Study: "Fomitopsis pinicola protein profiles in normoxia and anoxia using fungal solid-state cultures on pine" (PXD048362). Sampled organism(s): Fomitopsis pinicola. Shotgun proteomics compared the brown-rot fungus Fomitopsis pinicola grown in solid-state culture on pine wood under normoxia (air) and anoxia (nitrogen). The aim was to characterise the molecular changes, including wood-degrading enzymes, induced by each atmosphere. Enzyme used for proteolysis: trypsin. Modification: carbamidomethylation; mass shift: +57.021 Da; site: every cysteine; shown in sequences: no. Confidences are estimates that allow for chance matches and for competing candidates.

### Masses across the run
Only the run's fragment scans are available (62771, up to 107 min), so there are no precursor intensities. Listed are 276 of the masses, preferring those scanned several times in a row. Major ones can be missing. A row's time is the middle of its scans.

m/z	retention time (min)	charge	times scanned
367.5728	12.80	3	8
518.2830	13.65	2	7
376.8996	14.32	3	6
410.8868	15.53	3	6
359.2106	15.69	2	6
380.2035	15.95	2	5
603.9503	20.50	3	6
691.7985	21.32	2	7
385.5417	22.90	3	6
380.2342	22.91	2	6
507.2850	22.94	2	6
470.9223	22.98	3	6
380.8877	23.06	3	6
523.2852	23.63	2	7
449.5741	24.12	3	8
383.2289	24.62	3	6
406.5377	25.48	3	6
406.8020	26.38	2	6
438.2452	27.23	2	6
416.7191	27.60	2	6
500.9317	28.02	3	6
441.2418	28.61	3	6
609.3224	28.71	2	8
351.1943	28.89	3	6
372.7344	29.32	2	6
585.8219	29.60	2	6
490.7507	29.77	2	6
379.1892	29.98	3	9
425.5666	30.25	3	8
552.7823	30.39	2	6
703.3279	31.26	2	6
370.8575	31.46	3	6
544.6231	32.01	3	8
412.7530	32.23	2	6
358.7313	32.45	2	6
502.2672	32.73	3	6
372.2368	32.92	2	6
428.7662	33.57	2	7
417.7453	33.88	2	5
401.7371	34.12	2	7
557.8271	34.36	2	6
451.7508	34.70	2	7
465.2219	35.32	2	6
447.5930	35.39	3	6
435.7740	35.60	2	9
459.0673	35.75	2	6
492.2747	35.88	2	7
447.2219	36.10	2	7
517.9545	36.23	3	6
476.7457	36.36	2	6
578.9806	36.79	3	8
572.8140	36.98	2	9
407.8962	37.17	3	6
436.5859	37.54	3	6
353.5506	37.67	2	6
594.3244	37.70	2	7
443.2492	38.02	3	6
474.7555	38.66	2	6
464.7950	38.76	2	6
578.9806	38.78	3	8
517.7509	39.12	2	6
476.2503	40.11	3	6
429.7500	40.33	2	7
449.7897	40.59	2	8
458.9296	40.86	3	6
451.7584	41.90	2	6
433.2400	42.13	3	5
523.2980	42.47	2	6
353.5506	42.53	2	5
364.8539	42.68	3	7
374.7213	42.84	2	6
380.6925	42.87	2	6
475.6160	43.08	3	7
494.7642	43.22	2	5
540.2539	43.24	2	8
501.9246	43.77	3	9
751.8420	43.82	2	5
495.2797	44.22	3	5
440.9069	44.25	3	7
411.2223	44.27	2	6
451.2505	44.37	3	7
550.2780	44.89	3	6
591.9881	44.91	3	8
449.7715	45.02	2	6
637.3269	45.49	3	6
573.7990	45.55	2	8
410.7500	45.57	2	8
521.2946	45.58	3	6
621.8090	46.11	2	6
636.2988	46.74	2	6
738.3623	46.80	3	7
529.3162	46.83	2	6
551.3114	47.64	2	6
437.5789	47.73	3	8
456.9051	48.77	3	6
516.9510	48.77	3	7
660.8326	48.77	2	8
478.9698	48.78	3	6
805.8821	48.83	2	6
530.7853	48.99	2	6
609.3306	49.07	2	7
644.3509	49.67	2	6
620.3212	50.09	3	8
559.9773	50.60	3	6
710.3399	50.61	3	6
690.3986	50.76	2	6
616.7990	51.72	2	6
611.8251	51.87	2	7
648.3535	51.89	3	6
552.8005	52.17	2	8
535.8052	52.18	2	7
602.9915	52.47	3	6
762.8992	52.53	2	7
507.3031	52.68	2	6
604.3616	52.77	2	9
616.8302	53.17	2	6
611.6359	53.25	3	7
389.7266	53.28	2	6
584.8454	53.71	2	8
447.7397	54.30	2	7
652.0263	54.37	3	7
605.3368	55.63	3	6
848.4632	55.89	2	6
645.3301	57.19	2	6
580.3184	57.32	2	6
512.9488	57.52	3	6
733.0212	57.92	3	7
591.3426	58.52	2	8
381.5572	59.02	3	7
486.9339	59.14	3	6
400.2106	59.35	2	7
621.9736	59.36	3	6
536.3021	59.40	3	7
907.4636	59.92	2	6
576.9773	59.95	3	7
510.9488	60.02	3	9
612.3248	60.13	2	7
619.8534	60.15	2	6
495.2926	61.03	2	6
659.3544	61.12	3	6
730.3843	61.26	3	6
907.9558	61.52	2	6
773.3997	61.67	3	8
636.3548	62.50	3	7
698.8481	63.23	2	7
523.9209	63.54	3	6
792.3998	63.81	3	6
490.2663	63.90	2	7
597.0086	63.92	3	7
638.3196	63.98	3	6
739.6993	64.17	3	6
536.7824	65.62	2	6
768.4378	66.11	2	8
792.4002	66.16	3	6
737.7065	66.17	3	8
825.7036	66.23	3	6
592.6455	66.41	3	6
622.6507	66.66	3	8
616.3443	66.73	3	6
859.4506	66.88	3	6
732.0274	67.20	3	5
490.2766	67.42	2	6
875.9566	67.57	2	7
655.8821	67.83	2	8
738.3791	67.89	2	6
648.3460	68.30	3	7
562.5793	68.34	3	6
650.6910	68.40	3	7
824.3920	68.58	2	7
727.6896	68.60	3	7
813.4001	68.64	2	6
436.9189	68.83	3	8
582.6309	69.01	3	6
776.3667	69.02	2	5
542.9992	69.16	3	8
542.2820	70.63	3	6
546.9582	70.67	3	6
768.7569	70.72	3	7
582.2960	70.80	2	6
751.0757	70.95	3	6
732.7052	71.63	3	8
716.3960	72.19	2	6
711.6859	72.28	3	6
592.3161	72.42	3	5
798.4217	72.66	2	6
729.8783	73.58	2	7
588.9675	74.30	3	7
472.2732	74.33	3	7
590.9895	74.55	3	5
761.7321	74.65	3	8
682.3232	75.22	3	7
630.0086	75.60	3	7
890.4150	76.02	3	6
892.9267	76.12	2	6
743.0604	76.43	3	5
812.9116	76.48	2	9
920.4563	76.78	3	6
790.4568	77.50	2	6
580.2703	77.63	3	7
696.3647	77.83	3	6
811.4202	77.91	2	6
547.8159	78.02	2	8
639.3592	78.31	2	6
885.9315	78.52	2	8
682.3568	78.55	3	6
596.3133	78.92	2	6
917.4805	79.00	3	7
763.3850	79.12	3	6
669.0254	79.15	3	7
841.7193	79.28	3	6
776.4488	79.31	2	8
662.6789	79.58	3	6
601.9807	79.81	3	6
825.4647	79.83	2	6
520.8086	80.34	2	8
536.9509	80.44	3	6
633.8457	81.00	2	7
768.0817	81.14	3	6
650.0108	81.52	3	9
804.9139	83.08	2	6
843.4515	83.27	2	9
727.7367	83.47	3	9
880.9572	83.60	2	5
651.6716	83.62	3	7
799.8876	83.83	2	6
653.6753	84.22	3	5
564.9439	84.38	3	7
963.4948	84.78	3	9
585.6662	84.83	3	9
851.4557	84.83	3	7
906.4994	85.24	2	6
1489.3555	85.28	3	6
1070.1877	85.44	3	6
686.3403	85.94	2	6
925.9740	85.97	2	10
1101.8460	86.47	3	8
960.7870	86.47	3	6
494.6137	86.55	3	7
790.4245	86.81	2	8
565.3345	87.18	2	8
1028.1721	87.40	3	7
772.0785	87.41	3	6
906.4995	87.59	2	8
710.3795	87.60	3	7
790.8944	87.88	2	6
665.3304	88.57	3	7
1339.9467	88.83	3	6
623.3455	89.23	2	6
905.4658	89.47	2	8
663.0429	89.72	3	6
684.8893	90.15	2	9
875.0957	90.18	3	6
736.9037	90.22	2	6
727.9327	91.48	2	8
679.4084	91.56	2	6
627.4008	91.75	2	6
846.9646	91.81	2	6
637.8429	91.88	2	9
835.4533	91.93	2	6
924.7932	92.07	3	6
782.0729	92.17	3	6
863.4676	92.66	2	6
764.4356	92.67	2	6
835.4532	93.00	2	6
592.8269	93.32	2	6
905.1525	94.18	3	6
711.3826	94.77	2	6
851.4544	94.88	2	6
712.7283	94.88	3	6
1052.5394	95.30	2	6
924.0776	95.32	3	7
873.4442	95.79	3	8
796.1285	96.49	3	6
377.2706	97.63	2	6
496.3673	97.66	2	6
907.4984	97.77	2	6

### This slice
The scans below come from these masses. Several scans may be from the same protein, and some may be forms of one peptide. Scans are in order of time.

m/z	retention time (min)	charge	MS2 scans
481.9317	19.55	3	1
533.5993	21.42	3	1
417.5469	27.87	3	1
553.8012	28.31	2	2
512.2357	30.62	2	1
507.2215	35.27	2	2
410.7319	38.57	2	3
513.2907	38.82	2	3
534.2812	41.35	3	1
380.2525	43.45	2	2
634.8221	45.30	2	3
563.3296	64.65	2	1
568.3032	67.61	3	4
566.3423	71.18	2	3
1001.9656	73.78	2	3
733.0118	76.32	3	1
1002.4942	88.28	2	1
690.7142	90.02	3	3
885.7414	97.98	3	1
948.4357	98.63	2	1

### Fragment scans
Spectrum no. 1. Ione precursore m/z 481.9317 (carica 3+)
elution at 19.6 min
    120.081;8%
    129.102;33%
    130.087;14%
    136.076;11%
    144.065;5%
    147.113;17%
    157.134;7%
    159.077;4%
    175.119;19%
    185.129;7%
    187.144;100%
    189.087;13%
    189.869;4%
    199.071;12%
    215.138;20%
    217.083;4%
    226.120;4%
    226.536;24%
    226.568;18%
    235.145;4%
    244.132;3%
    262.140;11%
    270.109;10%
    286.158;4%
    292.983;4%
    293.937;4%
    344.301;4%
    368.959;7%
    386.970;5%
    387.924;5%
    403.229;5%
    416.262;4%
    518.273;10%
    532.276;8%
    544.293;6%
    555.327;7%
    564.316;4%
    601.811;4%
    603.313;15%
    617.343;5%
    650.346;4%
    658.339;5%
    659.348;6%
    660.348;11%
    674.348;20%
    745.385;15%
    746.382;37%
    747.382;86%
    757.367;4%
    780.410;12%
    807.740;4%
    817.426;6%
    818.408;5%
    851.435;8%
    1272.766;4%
Ranking:
1. KLDAEEQRLVDK (highly likely)
Protein: Metalloprotease (FOMPIDRAFT_159018, S8FVW8, Fomitopsis schrenkii)
Fragment assignments:
129.102 y1-H2O
130.087 y1-NH3
147.113 y1
244.132 y2-H2O
262.140 y2
544.293 y9++
601.811 y10++
658.339 y11++
Likely also present: DTAAAEIDR (2+, m/z 481.23): y1 175.119, b2 217.083, y3 403.229, y4 532.276, y5 603.313, y6 674.348, y7 745.385

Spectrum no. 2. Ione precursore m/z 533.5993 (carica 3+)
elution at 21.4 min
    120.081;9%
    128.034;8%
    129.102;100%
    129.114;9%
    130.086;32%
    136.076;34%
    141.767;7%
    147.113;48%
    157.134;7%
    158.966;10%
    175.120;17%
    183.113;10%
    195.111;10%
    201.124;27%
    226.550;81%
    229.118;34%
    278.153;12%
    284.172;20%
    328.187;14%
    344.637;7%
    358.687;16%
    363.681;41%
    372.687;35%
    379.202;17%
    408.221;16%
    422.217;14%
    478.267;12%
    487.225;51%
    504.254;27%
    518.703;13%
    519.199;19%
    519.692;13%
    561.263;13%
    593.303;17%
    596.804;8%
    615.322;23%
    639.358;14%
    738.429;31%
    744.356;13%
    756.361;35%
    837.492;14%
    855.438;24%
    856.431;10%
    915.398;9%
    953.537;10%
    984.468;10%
Ranking:
1. RTDGGKEVYDVTMK (almost certain)
Protein: Metalloprotease (FOMPIDRAFT_159018, S8FVW8, Fomitopsis schrenkii)
Fragment assignments:
129.102 y1-H2O
129.114 a1
130.086 y1-NH3
136.076 immonium Y
147.113 y1
183.113 internal VT-H2O
201.124 internal VT
229.118 internal EV
278.153 y2
363.681 b7-H2O++
372.687 b7++
379.202 y3
422.217 b8++
478.267 y4
487.225 b5
561.263 b10++
593.303 y5
615.322 b6
744.356 b7
756.361 y6
855.438 y7
984.468 y8

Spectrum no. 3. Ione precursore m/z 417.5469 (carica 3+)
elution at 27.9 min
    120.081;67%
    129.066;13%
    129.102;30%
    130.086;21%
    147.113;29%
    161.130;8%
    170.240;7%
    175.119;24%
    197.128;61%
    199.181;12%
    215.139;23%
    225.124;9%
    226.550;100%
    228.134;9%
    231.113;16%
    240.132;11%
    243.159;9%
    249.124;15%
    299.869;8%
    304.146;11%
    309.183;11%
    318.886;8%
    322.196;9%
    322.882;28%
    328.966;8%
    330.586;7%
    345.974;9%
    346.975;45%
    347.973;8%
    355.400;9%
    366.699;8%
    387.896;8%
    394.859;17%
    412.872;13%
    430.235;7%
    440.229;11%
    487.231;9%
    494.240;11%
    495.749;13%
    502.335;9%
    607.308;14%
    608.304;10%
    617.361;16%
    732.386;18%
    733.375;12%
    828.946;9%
Ranking:
1. ELEFDDQKVK (almost certain)
Protein: Metalloprotease (FOMPIDRAFT_159018, S8FVW8, Fomitopsis schrenkii)
Fragment assignments:
120.081 immonium F
129.102 y1-H2O
130.086 y1-NH3
147.113 y1
215.139 a2
225.124 b2-H2O
243.159 y4-NH3++
309.183 y5++
366.699 y6++
440.229 y7++
495.749 y8-H2O++
502.335 y4
617.361 y5
732.386 y6

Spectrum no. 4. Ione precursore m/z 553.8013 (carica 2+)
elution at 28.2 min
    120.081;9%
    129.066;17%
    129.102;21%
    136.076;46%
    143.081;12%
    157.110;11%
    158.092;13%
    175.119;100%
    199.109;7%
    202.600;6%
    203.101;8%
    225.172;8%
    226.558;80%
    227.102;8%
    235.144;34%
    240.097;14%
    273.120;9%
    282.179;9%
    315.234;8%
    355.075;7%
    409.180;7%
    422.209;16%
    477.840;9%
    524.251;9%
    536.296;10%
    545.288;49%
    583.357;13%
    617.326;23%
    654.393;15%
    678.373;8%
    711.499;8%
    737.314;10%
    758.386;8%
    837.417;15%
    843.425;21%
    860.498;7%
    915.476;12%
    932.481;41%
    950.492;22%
Ranking:
1. RLALEAYDR (almost certain)
Protein: Metalloprotease (FOMPIDRAFT_159018, S8FVW8, Fomitopsis schrenkii)
Fragment assignments:
136.076 immonium Y
157.110 y1-H2O
158.092 y1-NH3
175.119 y1
273.120 y2-NH3
524.251 y4
545.288 parent-NH3++
583.357 b5
654.393 b6
837.417 y7
932.481 b8
950.492 y8

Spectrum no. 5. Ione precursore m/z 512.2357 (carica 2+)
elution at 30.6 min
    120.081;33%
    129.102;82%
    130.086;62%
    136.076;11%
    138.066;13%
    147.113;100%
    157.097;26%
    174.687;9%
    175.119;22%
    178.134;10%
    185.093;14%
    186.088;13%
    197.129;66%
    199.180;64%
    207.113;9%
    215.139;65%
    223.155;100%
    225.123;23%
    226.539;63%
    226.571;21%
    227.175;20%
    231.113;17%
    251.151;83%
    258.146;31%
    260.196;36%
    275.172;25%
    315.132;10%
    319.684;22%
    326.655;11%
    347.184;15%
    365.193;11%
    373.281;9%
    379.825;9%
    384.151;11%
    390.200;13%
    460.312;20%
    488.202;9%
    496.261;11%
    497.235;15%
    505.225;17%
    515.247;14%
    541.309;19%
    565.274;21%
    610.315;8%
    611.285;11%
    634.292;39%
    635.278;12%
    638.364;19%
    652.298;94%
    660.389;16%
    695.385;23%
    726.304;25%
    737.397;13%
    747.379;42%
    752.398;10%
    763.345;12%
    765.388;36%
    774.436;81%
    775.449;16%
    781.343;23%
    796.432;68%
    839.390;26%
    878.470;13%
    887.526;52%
Relative to scan 3, the neutral mass is about 227.16 Da lighter. Shared peaks include that scan's y1. Moved by the same mass, divided by the ion's charge: scan 3's y4 to 275.172 (y2 here), y5 to 390.200 (y3 here), y6 to 505.225 (y4 here), y7++ to 326.655 (y5++ here).
Ranking:
1. ELEFDDQK (almost certain)
Protein: Metalloprotease (FOMPIDRAFT_159018, S8FVW8, Fomitopsis schrenkii)
Fragment assignments:
120.081 immonium F
129.102 y1-H2O
130.086 y1-NH3
147.113 y1
215.139 a2
225.123 b2-H2O
258.146 y2-NH3
275.172 y2
326.655 y5++
390.200 y3
488.202 y4-NH3
505.225 y4
634.292 y5-H2O
635.278 y5-NH3
652.298 y5
781.343 y6
Likely also present: HLNAESLLK (2+, m/z 512.79): b2 251.151, y2 260.196, b3 365.193, y3 373.281, y4 460.312, b5 565.274, b7 765.388, y7 774.436, b8 878.470, y8 887.526

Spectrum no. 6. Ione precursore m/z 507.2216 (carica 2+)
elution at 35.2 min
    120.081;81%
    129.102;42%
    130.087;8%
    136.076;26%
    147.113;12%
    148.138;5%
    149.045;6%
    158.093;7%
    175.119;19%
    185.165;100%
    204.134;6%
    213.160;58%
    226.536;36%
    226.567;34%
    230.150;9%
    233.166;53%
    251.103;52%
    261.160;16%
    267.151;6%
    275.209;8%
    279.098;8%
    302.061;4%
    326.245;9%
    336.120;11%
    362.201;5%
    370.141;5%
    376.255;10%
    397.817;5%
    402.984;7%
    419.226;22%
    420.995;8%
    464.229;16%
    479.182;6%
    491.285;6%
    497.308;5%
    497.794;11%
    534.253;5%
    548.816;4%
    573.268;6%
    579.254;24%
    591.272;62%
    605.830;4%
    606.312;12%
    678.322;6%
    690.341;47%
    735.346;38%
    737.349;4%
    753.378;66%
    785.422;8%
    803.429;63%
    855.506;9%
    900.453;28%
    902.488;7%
Ranking:
1. DYGVDASMR (almost certain)
Protein: Metalloprotease (FOMPIDRAFT_159018, S8FVW8, Fomitopsis schrenkii)
Fragment assignments:
136.076 immonium Y
158.093 y1-NH3
175.119 y1
251.103 a2
279.098 b2
336.120 b3
464.229 y4
579.254 y5
678.322 y6
735.346 y7
Likely also present: LFFDDTKK (2+, m/z 507.27): y1 147.113, b2 261.160, y2 275.209, y3 376.255, y4 491.285, y5 606.312, y6 753.378, y7 900.453

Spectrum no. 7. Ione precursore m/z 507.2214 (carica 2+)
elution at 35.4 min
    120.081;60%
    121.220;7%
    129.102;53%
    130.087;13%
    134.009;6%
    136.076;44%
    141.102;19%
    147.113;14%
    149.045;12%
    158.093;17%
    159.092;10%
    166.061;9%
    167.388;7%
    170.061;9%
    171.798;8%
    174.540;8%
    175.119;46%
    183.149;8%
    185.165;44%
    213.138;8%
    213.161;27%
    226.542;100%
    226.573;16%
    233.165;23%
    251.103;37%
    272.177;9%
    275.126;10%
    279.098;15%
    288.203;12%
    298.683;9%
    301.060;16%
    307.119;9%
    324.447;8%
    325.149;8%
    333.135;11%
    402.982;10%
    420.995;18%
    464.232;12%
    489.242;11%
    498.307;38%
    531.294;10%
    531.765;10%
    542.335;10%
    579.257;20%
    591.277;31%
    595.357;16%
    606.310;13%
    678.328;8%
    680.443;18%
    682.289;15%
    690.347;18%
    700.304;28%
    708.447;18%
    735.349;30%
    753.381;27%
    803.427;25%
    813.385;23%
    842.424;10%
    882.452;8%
Same precursor as scan 6 and at about the same time. Shared peaks include scan 6's b2, y1, y4, y5, y6 and y7.
Ranking:
1. DYGVDASMR (almost certain)
Protein: Metalloprotease (FOMPIDRAFT_159018, S8FVW8, Fomitopsis schrenkii)
Fragment assignments:
136.076 immonium Y
158.093 y1-NH3
175.119 y1
251.103 a2
279.098 b2
464.232 y4
579.257 y5
678.328 y6
735.349 y7

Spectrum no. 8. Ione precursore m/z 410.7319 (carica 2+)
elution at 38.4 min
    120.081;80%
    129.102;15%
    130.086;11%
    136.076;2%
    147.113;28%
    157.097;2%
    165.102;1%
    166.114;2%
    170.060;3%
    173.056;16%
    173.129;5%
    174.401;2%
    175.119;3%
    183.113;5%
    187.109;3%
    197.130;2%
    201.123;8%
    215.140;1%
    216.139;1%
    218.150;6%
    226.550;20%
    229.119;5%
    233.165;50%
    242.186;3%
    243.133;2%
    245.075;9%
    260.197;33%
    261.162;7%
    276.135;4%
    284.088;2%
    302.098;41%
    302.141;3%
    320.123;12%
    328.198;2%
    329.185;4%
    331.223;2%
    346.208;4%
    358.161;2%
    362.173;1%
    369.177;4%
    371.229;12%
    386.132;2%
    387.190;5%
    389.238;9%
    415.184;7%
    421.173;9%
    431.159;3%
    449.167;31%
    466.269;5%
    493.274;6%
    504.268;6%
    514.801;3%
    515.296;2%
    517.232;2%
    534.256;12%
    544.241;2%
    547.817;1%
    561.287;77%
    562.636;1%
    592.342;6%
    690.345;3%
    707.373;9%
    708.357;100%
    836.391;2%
Ranking:
1. LDVFQAK (almost certain)
Protein: Metalloprotease (FOMPIDRAFT_159018, S8FVW8, Fomitopsis schrenkii)
Fragment assignments:
120.081 immonium F
129.102 y1-H2O
130.086 y1-NH3
147.113 y1
201.123 a2
218.150 y2
229.119 b2
328.198 y3-H2O
329.185 y3-NH3
346.208 y3
362.173 internal DVF
493.274 y4
592.342 y5
690.345 y6-NH3
707.373 y6

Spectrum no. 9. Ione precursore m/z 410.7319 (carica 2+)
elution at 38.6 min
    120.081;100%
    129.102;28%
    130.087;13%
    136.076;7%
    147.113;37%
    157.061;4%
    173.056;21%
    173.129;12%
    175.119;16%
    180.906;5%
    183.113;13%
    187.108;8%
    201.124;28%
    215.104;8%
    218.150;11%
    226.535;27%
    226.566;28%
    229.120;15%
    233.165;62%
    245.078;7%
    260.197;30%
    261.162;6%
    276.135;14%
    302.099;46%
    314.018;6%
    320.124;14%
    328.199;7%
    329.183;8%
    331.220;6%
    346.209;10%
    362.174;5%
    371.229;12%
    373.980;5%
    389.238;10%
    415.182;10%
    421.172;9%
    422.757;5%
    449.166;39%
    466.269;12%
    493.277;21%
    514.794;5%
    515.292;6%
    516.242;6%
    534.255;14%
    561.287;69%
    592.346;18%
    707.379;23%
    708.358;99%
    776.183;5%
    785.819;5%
Same precursor as scan 8 and at about the same time. Recurring here: that scan's b2, y1, y2, y3, y4, y5 and y6.
Ranking:
1. LDVFQAK (almost certain)
Protein: Metalloprotease (FOMPIDRAFT_159018, S8FVW8, Fomitopsis schrenkii)
Fragment assignments:
120.081 immonium F
129.102 y1-H2O
130.087 y1-NH3
147.113 y1
201.124 a2
218.150 y2
229.120 b2
328.199 y3-H2O
329.183 y3-NH3
346.209 y3
362.174 internal DVF
493.277 y4
592.346 y5
707.379 y6

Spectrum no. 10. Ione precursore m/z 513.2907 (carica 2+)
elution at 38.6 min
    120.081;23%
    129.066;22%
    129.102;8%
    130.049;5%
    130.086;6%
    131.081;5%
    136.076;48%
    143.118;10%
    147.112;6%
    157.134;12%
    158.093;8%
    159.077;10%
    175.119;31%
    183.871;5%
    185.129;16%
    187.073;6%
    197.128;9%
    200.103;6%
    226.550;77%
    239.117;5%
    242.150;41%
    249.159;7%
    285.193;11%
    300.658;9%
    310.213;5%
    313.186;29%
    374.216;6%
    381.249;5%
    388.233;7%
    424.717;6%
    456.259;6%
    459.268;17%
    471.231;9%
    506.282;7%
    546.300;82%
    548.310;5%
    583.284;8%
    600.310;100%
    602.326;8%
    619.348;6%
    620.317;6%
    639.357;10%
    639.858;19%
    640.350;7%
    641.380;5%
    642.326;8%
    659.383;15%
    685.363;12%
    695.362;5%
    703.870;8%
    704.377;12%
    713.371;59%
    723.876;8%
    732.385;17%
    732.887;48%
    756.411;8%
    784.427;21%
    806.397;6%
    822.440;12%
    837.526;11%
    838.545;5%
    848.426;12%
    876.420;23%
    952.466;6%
Ranking:
1. AGLALPEAQR (almost certain)
Protein: Metalloprotease (FOMPIDRAFT_159018, S8FVW8, Fomitopsis schrenkii)
Fragment assignments:
129.066 b2
158.093 y1-NH3
175.119 y1
242.150 b3
285.193 a4
300.658 y5++
313.186 b4
374.216 y3
583.284 y5-NH3
600.310 y5
784.427 y7
Likely also present: AGEGRLEYLSANVR (3+, m/z 512.27): y3 388.233, y4 459.268, b5 471.231, y5 546.300, y6 659.383, b8 876.420

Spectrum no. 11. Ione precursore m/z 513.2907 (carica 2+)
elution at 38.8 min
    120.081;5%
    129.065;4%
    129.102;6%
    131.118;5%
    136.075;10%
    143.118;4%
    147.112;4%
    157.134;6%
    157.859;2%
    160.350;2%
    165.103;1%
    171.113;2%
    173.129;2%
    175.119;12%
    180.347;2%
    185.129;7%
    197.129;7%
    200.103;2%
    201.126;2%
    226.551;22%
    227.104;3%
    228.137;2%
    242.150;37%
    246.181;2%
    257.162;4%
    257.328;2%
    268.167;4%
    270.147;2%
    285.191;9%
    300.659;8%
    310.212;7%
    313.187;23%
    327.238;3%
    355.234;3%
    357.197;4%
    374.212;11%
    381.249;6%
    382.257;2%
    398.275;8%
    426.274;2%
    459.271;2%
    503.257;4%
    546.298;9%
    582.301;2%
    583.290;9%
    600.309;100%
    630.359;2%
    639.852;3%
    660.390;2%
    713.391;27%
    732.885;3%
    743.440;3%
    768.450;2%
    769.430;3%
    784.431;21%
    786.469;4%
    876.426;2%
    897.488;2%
The same precursor as scan 10 and at about the same time. Recurring here: that scan's b2, b3, b4, y1, y3, y5, y5++ and y7.
Ranking:
1. AGLALPEAQR (almost certain)
Protein: Metalloprotease (FOMPIDRAFT_159018, S8FVW8, Fomitopsis schrenkii)
Fragment assignments:
129.065 b2
143.118 internal GL-CO
157.134 internal LA-CO
171.113 internal GL
175.119 y1
185.129 internal LA
200.103 internal AQ
227.104 internal PE
242.150 b3
285.191 a4
300.659 y5++
313.187 b4
355.234 internal GLAL
357.197 y6++
374.212 y3
398.275 a5
426.274 b5
503.257 y4
582.301 y5-H2O
600.309 y5
713.391 y6
784.431 y7

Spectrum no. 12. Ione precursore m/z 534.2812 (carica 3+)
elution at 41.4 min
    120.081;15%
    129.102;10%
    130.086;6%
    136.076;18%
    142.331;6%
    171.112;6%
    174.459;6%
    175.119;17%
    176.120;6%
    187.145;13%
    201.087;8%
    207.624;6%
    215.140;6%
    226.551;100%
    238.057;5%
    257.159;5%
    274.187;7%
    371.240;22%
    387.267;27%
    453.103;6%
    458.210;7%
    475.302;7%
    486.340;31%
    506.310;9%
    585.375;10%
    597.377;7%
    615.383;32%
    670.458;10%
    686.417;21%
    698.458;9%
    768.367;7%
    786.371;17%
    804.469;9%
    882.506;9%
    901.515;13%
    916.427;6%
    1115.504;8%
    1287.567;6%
Ranking:
1. ELRDASNEAEVLVR (almost certain)
Protein: Metalloprotease (FOMPIDRAFT_159018, S8FVW8, Fomitopsis schrenkii)
Fragment assignments:
175.119 y1
201.087 internal EA
215.140 a2
257.159 y2-NH3
274.187 y2
371.240 a3
387.267 y3
458.210 b8++
486.340 y4
597.377 y5-H2O
615.383 y5
686.417 y6
768.367 b7-H2O
786.371 b7
1115.504 b10

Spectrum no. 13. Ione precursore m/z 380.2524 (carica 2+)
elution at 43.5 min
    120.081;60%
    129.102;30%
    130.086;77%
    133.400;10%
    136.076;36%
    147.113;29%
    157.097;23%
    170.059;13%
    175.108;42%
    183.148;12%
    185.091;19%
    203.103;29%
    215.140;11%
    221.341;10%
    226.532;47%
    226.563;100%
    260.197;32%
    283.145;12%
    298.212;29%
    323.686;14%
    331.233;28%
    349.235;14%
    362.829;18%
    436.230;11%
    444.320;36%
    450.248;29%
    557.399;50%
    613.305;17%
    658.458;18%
Ranking:
1. TTLLALK (almost certain)
Protein: Metalloprotease (FOMPIDRAFT_159018, S8FVW8, Fomitopsis schrenkii)
Fragment assignments:
129.102 y1-H2O
130.086 y1-NH3
147.113 y1
175.108 a2
185.091 b2-H2O
203.103 b2
215.140 internal TL
260.197 y2
298.212 internal LLA
331.233 y3
444.320 y4
557.399 y5
658.458 y6

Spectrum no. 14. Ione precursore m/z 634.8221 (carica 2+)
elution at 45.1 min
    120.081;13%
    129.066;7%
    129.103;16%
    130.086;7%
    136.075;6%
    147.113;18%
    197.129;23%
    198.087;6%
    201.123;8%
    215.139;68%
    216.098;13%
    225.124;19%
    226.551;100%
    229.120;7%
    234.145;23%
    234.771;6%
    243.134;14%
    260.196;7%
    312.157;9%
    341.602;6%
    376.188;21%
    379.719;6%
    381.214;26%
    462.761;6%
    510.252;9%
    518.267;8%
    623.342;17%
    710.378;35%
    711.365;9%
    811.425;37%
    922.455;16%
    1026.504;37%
Ranking:
1. ELSQTSLEFSK (almost certain)
Protein: Metalloprotease (FOMPIDRAFT_159018, S8FVW8, Fomitopsis schrenkii)
Fragment assignments:
120.081 immonium F
129.103 y1-H2O
130.086 y1-NH3
147.113 y1
198.087 internal SQ-H2O
201.123 internal LS
215.139 a2
216.098 internal SQ
225.124 b2-H2O
234.145 y2
243.134 b2
312.157 b3-H2O
381.214 y3
510.252 y4
623.342 y5
710.378 y6
811.425 y7
922.455 y8-NH3
1026.504 y9

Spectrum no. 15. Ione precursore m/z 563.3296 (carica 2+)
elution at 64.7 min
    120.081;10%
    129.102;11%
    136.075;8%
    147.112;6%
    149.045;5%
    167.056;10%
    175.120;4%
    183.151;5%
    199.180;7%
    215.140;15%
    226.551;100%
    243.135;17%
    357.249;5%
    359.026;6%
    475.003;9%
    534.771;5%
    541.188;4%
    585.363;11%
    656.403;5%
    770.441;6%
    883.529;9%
Ranking:
1. LEINAPLLDK (almost certain)
Protein: Metalloprotease (FOMPIDRAFT_159018, S8FVW8, Fomitopsis schrenkii)
Fragment assignments:
129.102 y1-H2O
147.112 y1
215.140 a2
243.135 b2
585.363 y5
656.403 y6
770.441 y7
883.529 y8

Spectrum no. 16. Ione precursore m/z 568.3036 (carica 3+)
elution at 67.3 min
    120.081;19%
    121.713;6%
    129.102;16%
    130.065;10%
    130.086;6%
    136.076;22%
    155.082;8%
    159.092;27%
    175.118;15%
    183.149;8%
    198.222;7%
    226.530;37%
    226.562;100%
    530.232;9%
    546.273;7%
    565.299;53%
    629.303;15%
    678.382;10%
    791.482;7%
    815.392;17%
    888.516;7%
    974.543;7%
Ranking:
1. YSHAAVWPLLPGYTK (highly likely)
Protein: Metalloprotease (FOMPIDRAFT_159018, S8FVW8, Fomitopsis schrenkii)
Fragment assignments:
129.102 y1-H2O
130.086 y1-NH3
136.076 immonium Y
155.082 internal PG
159.092 immonium W
530.232 b5
565.299 y5
629.303 b6
678.382 y6
815.392 b7
888.516 y8

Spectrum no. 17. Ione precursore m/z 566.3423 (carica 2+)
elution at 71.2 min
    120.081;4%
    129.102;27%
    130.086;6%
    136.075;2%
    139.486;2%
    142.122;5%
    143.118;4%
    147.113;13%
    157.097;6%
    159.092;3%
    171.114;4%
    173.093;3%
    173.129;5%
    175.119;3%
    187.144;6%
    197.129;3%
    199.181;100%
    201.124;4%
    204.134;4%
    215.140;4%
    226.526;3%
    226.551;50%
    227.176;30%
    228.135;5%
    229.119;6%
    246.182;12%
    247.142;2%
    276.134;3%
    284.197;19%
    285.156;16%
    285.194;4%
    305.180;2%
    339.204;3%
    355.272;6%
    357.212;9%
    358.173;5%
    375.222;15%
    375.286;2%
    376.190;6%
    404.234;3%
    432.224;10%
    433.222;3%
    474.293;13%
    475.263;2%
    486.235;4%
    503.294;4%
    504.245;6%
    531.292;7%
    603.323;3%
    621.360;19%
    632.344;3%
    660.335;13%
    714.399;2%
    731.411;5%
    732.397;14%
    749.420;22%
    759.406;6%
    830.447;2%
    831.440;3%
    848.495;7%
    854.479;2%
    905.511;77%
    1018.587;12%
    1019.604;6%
Ranking:
1. LLGVQFVEVK (almost certain)
Protein: Metalloprotease (FOMPIDRAFT_159018, S8FVW8, Fomitopsis schrenkii)
Fragment assignments:
120.081 immonium F
129.102 y1-H2O
130.086 y1-NH3
143.118 internal LG-CO
147.113 y1
157.097 internal GV
171.114 internal LG
199.181 a2
201.124 internal VE-CO
227.176 b2
228.135 internal VQ
229.119 internal VE
246.182 y2
247.142 internal FV
276.134 internal QF
284.197 b3
285.156 internal GVQ
357.212 y3-H2O
375.222 y3
376.190 internal FVE
432.224 internal GVQF
474.293 y4
504.245 internal QFVE
621.360 y5
731.411 y6-H2O
732.397 y6-NH3
749.420 y6
848.495 y7
905.511 y8
1018.587 y9

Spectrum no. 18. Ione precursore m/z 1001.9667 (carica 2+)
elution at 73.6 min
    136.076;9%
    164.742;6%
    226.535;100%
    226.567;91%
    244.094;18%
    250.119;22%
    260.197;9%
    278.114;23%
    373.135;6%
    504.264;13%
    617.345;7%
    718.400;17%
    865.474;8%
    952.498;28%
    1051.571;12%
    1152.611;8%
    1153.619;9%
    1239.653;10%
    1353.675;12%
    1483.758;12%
Ranking:
1. NYNEENSTVSFTLEDLK (almost certain)
Protein: Metalloprotease (FOMPIDRAFT_159018, S8FVW8, Fomitopsis schrenkii)
Fragment assignments:
136.076 immonium Y
244.094 internal NE
250.119 a2
260.197 y2
278.114 b2
373.135 internal NEE
504.264 y4
617.345 y5
718.400 y6
865.474 y7
952.498 y8
1051.571 y9
1152.611 y10
1153.619 y10 iso1
1239.653 y11
1353.675 y12

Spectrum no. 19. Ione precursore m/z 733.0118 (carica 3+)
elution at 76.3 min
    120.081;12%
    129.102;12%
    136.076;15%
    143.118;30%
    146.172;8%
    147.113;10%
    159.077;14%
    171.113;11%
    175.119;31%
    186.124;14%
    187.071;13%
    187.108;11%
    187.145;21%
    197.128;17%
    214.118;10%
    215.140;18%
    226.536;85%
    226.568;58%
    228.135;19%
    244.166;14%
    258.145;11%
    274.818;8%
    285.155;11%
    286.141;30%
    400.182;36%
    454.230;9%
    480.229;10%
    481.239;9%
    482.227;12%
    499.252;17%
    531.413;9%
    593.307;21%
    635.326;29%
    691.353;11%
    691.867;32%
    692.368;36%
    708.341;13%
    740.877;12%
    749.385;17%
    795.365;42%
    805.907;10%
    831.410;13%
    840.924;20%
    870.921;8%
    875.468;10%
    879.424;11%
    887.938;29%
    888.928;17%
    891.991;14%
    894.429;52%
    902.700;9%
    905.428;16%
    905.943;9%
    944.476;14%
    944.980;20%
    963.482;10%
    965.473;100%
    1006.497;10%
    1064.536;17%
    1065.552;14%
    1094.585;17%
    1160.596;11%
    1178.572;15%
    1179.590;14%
Ranking:
1. DASNEAEVLVRDYGVDASMR (highly likely)
Protein: Metalloprotease (FOMPIDRAFT_159018, S8FVW8, Fomitopsis schrenkii)
Fragment assignments:
136.076 immonium Y
159.077 a2
175.119 y1
187.071 b2
691.353 y12++
740.877 y13++
840.924 y15++
905.428 y16++

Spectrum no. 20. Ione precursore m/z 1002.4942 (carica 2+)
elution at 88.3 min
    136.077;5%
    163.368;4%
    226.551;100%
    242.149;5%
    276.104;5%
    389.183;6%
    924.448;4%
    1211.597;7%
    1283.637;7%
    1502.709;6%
Ranking:
1. IAGM[Oxidation]LGYATWADYVTEVK (about even)
Protein: Metalloprotease (FOMPIDRAFT_159018, S8FVW8, Fomitopsis schrenkii), if the peptide is right
Fragment assignments:
136.077 immonium Y
242.149 b3
389.183 b4
1211.597 y10
1502.709 y13

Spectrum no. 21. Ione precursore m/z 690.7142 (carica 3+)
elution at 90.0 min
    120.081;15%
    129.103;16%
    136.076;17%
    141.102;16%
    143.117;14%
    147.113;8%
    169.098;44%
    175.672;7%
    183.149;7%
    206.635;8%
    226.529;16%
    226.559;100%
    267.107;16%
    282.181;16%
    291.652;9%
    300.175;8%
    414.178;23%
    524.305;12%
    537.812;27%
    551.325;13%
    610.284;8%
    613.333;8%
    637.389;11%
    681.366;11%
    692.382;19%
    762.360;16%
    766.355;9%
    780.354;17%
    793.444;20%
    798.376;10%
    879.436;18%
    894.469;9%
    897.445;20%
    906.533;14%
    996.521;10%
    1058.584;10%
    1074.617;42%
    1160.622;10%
Ranking:
1. EHFPVSTVVPAILEIYQK (almost certain)
Protein: Metalloprotease (FOMPIDRAFT_159018, S8FVW8, Fomitopsis schrenkii)
Fragment assignments:
120.081 immonium F
129.103 y1-H2O
136.076 immonium Y
141.102 internal PA-CO
147.113 y1
169.098 internal PA
267.107 b2
282.181 internal PAI
414.178 b3
524.305 internal PAILE
537.812 y9++
551.325 y4
637.389 internal PAILEI
780.354 b7-H2O
793.444 y6
798.376 b7
879.436 b8-H2O
897.445 b8
906.533 y7
996.521 b9
1074.617 y9

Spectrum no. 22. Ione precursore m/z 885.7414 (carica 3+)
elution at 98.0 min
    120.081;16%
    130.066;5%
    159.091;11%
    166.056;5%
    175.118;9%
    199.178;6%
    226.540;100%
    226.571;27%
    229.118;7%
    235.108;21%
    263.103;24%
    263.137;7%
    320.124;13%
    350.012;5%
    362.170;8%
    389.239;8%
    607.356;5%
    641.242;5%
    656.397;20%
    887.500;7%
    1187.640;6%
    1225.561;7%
Ranking:
1. DFVEAPSQM[Oxidation]LENWCFEPAVLEK (about even)
Protein: Metalloprotease (FOMPIDRAFT_159018, S8FVW8, Fomitopsis schrenkii), if the peptide is right
Fragment assignments:
120.081 immonium F
130.066 y2-NH3++
159.091 immonium W
235.108 a2
263.103 b2
362.170 b3
389.239 y3
656.397 y6

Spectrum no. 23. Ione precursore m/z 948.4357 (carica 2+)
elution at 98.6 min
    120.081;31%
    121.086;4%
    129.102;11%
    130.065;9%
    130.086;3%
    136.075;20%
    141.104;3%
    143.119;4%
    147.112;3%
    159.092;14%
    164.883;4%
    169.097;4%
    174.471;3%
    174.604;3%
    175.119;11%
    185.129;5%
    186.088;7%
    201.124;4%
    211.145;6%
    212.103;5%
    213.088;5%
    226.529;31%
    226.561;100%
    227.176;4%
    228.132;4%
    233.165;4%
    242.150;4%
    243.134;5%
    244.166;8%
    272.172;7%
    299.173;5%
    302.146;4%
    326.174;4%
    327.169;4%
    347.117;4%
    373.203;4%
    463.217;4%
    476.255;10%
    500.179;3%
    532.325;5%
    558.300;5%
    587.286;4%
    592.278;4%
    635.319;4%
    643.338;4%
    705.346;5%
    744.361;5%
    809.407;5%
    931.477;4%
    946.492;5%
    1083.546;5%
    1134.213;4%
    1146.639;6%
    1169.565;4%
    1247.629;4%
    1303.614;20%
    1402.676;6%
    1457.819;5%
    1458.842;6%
Ranking:
1. DSSGFVGYCYLDLFPR (highly likely)
Protein: Metalloprotease (FOMPIDRAFT_159018, S8FVW8, Fomitopsis schrenkii)
Fragment assignments:
120.081 immonium F
121.086 immonium F iso1
136.075 immonium Y
175.119 y1
272.172 y2
347.117 b4
532.325 y4
1303.614 y10
1402.676 y11

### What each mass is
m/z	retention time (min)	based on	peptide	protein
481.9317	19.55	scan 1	KLDAEEQRLVDK	Metalloprotease (S8FVW8)
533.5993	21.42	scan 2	RTDGGKEVYDVTMK	Metalloprotease (S8FVW8)
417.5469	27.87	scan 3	ELEFDDQKVK	Metalloprotease (S8FVW8)
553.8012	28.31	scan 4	RLALEAYDR	Metalloprotease (S8FVW8)
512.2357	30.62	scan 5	ELEFDDQK	Metalloprotease (S8FVW8)
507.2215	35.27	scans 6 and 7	DYGVDASMR	Metalloprotease (S8FVW8)
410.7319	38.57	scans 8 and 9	LDVFQAK	Metalloprotease (S8FVW8)
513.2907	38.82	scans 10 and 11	AGLALPEAQR	Metalloprotease (S8FVW8)
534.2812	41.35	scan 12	ELRDASNEAEVLVR	Metalloprotease (S8FVW8)
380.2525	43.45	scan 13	TTLLALK	Metalloprotease (S8FVW8)
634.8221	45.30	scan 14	ELSQTSLEFSK	Metalloprotease (S8FVW8)
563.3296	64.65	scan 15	LEINAPLLDK	Metalloprotease (S8FVW8)
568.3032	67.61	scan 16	YSHAAVWPLLPGYTK	Metalloprotease (S8FVW8)
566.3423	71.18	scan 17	LLGVQFVEVK	Metalloprotease (S8FVW8)
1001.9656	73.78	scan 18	NYNEENSTVSFTLEDLK	Metalloprotease (S8FVW8)
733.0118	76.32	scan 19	DASNEAEVLVRDYGVDASMR	Metalloprotease (S8FVW8)
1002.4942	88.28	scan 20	IAGM[Oxidation]LGYATWADYVTEVK (uncertain)	Metalloprotease (S8FVW8), if the peptide is right
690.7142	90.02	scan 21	EHFPVSTVVPAILEIYQK	Metalloprotease (S8FVW8)
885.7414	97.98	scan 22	DFVEAPSQM[Oxidation]LENWCFEPAVLEK (uncertain)	Metalloprotease (S8FVW8), if the peptide is right
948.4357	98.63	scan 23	DSSGFVGYCYLDLFPR	Metalloprotease (S8FVW8)

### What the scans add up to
- Scans 1, 2, 3, 4, 5, 6, 7, 8, 9, 10, 11, 12, 13, 14, 15, 16, 17, 18, 19, 21 and 23: 18 peptides of Metalloprotease (FOMPIDRAFT_159018, S8FVW8, Fomitopsis schrenkii). These scans cover residues 170-199, 212-223, 231-240, 249-276, 289-302, 320-328, 330-339, 392-398, 429-466, 487-502 and 506-520 of its 767 residues. Scans 20 and 22 may belong here too.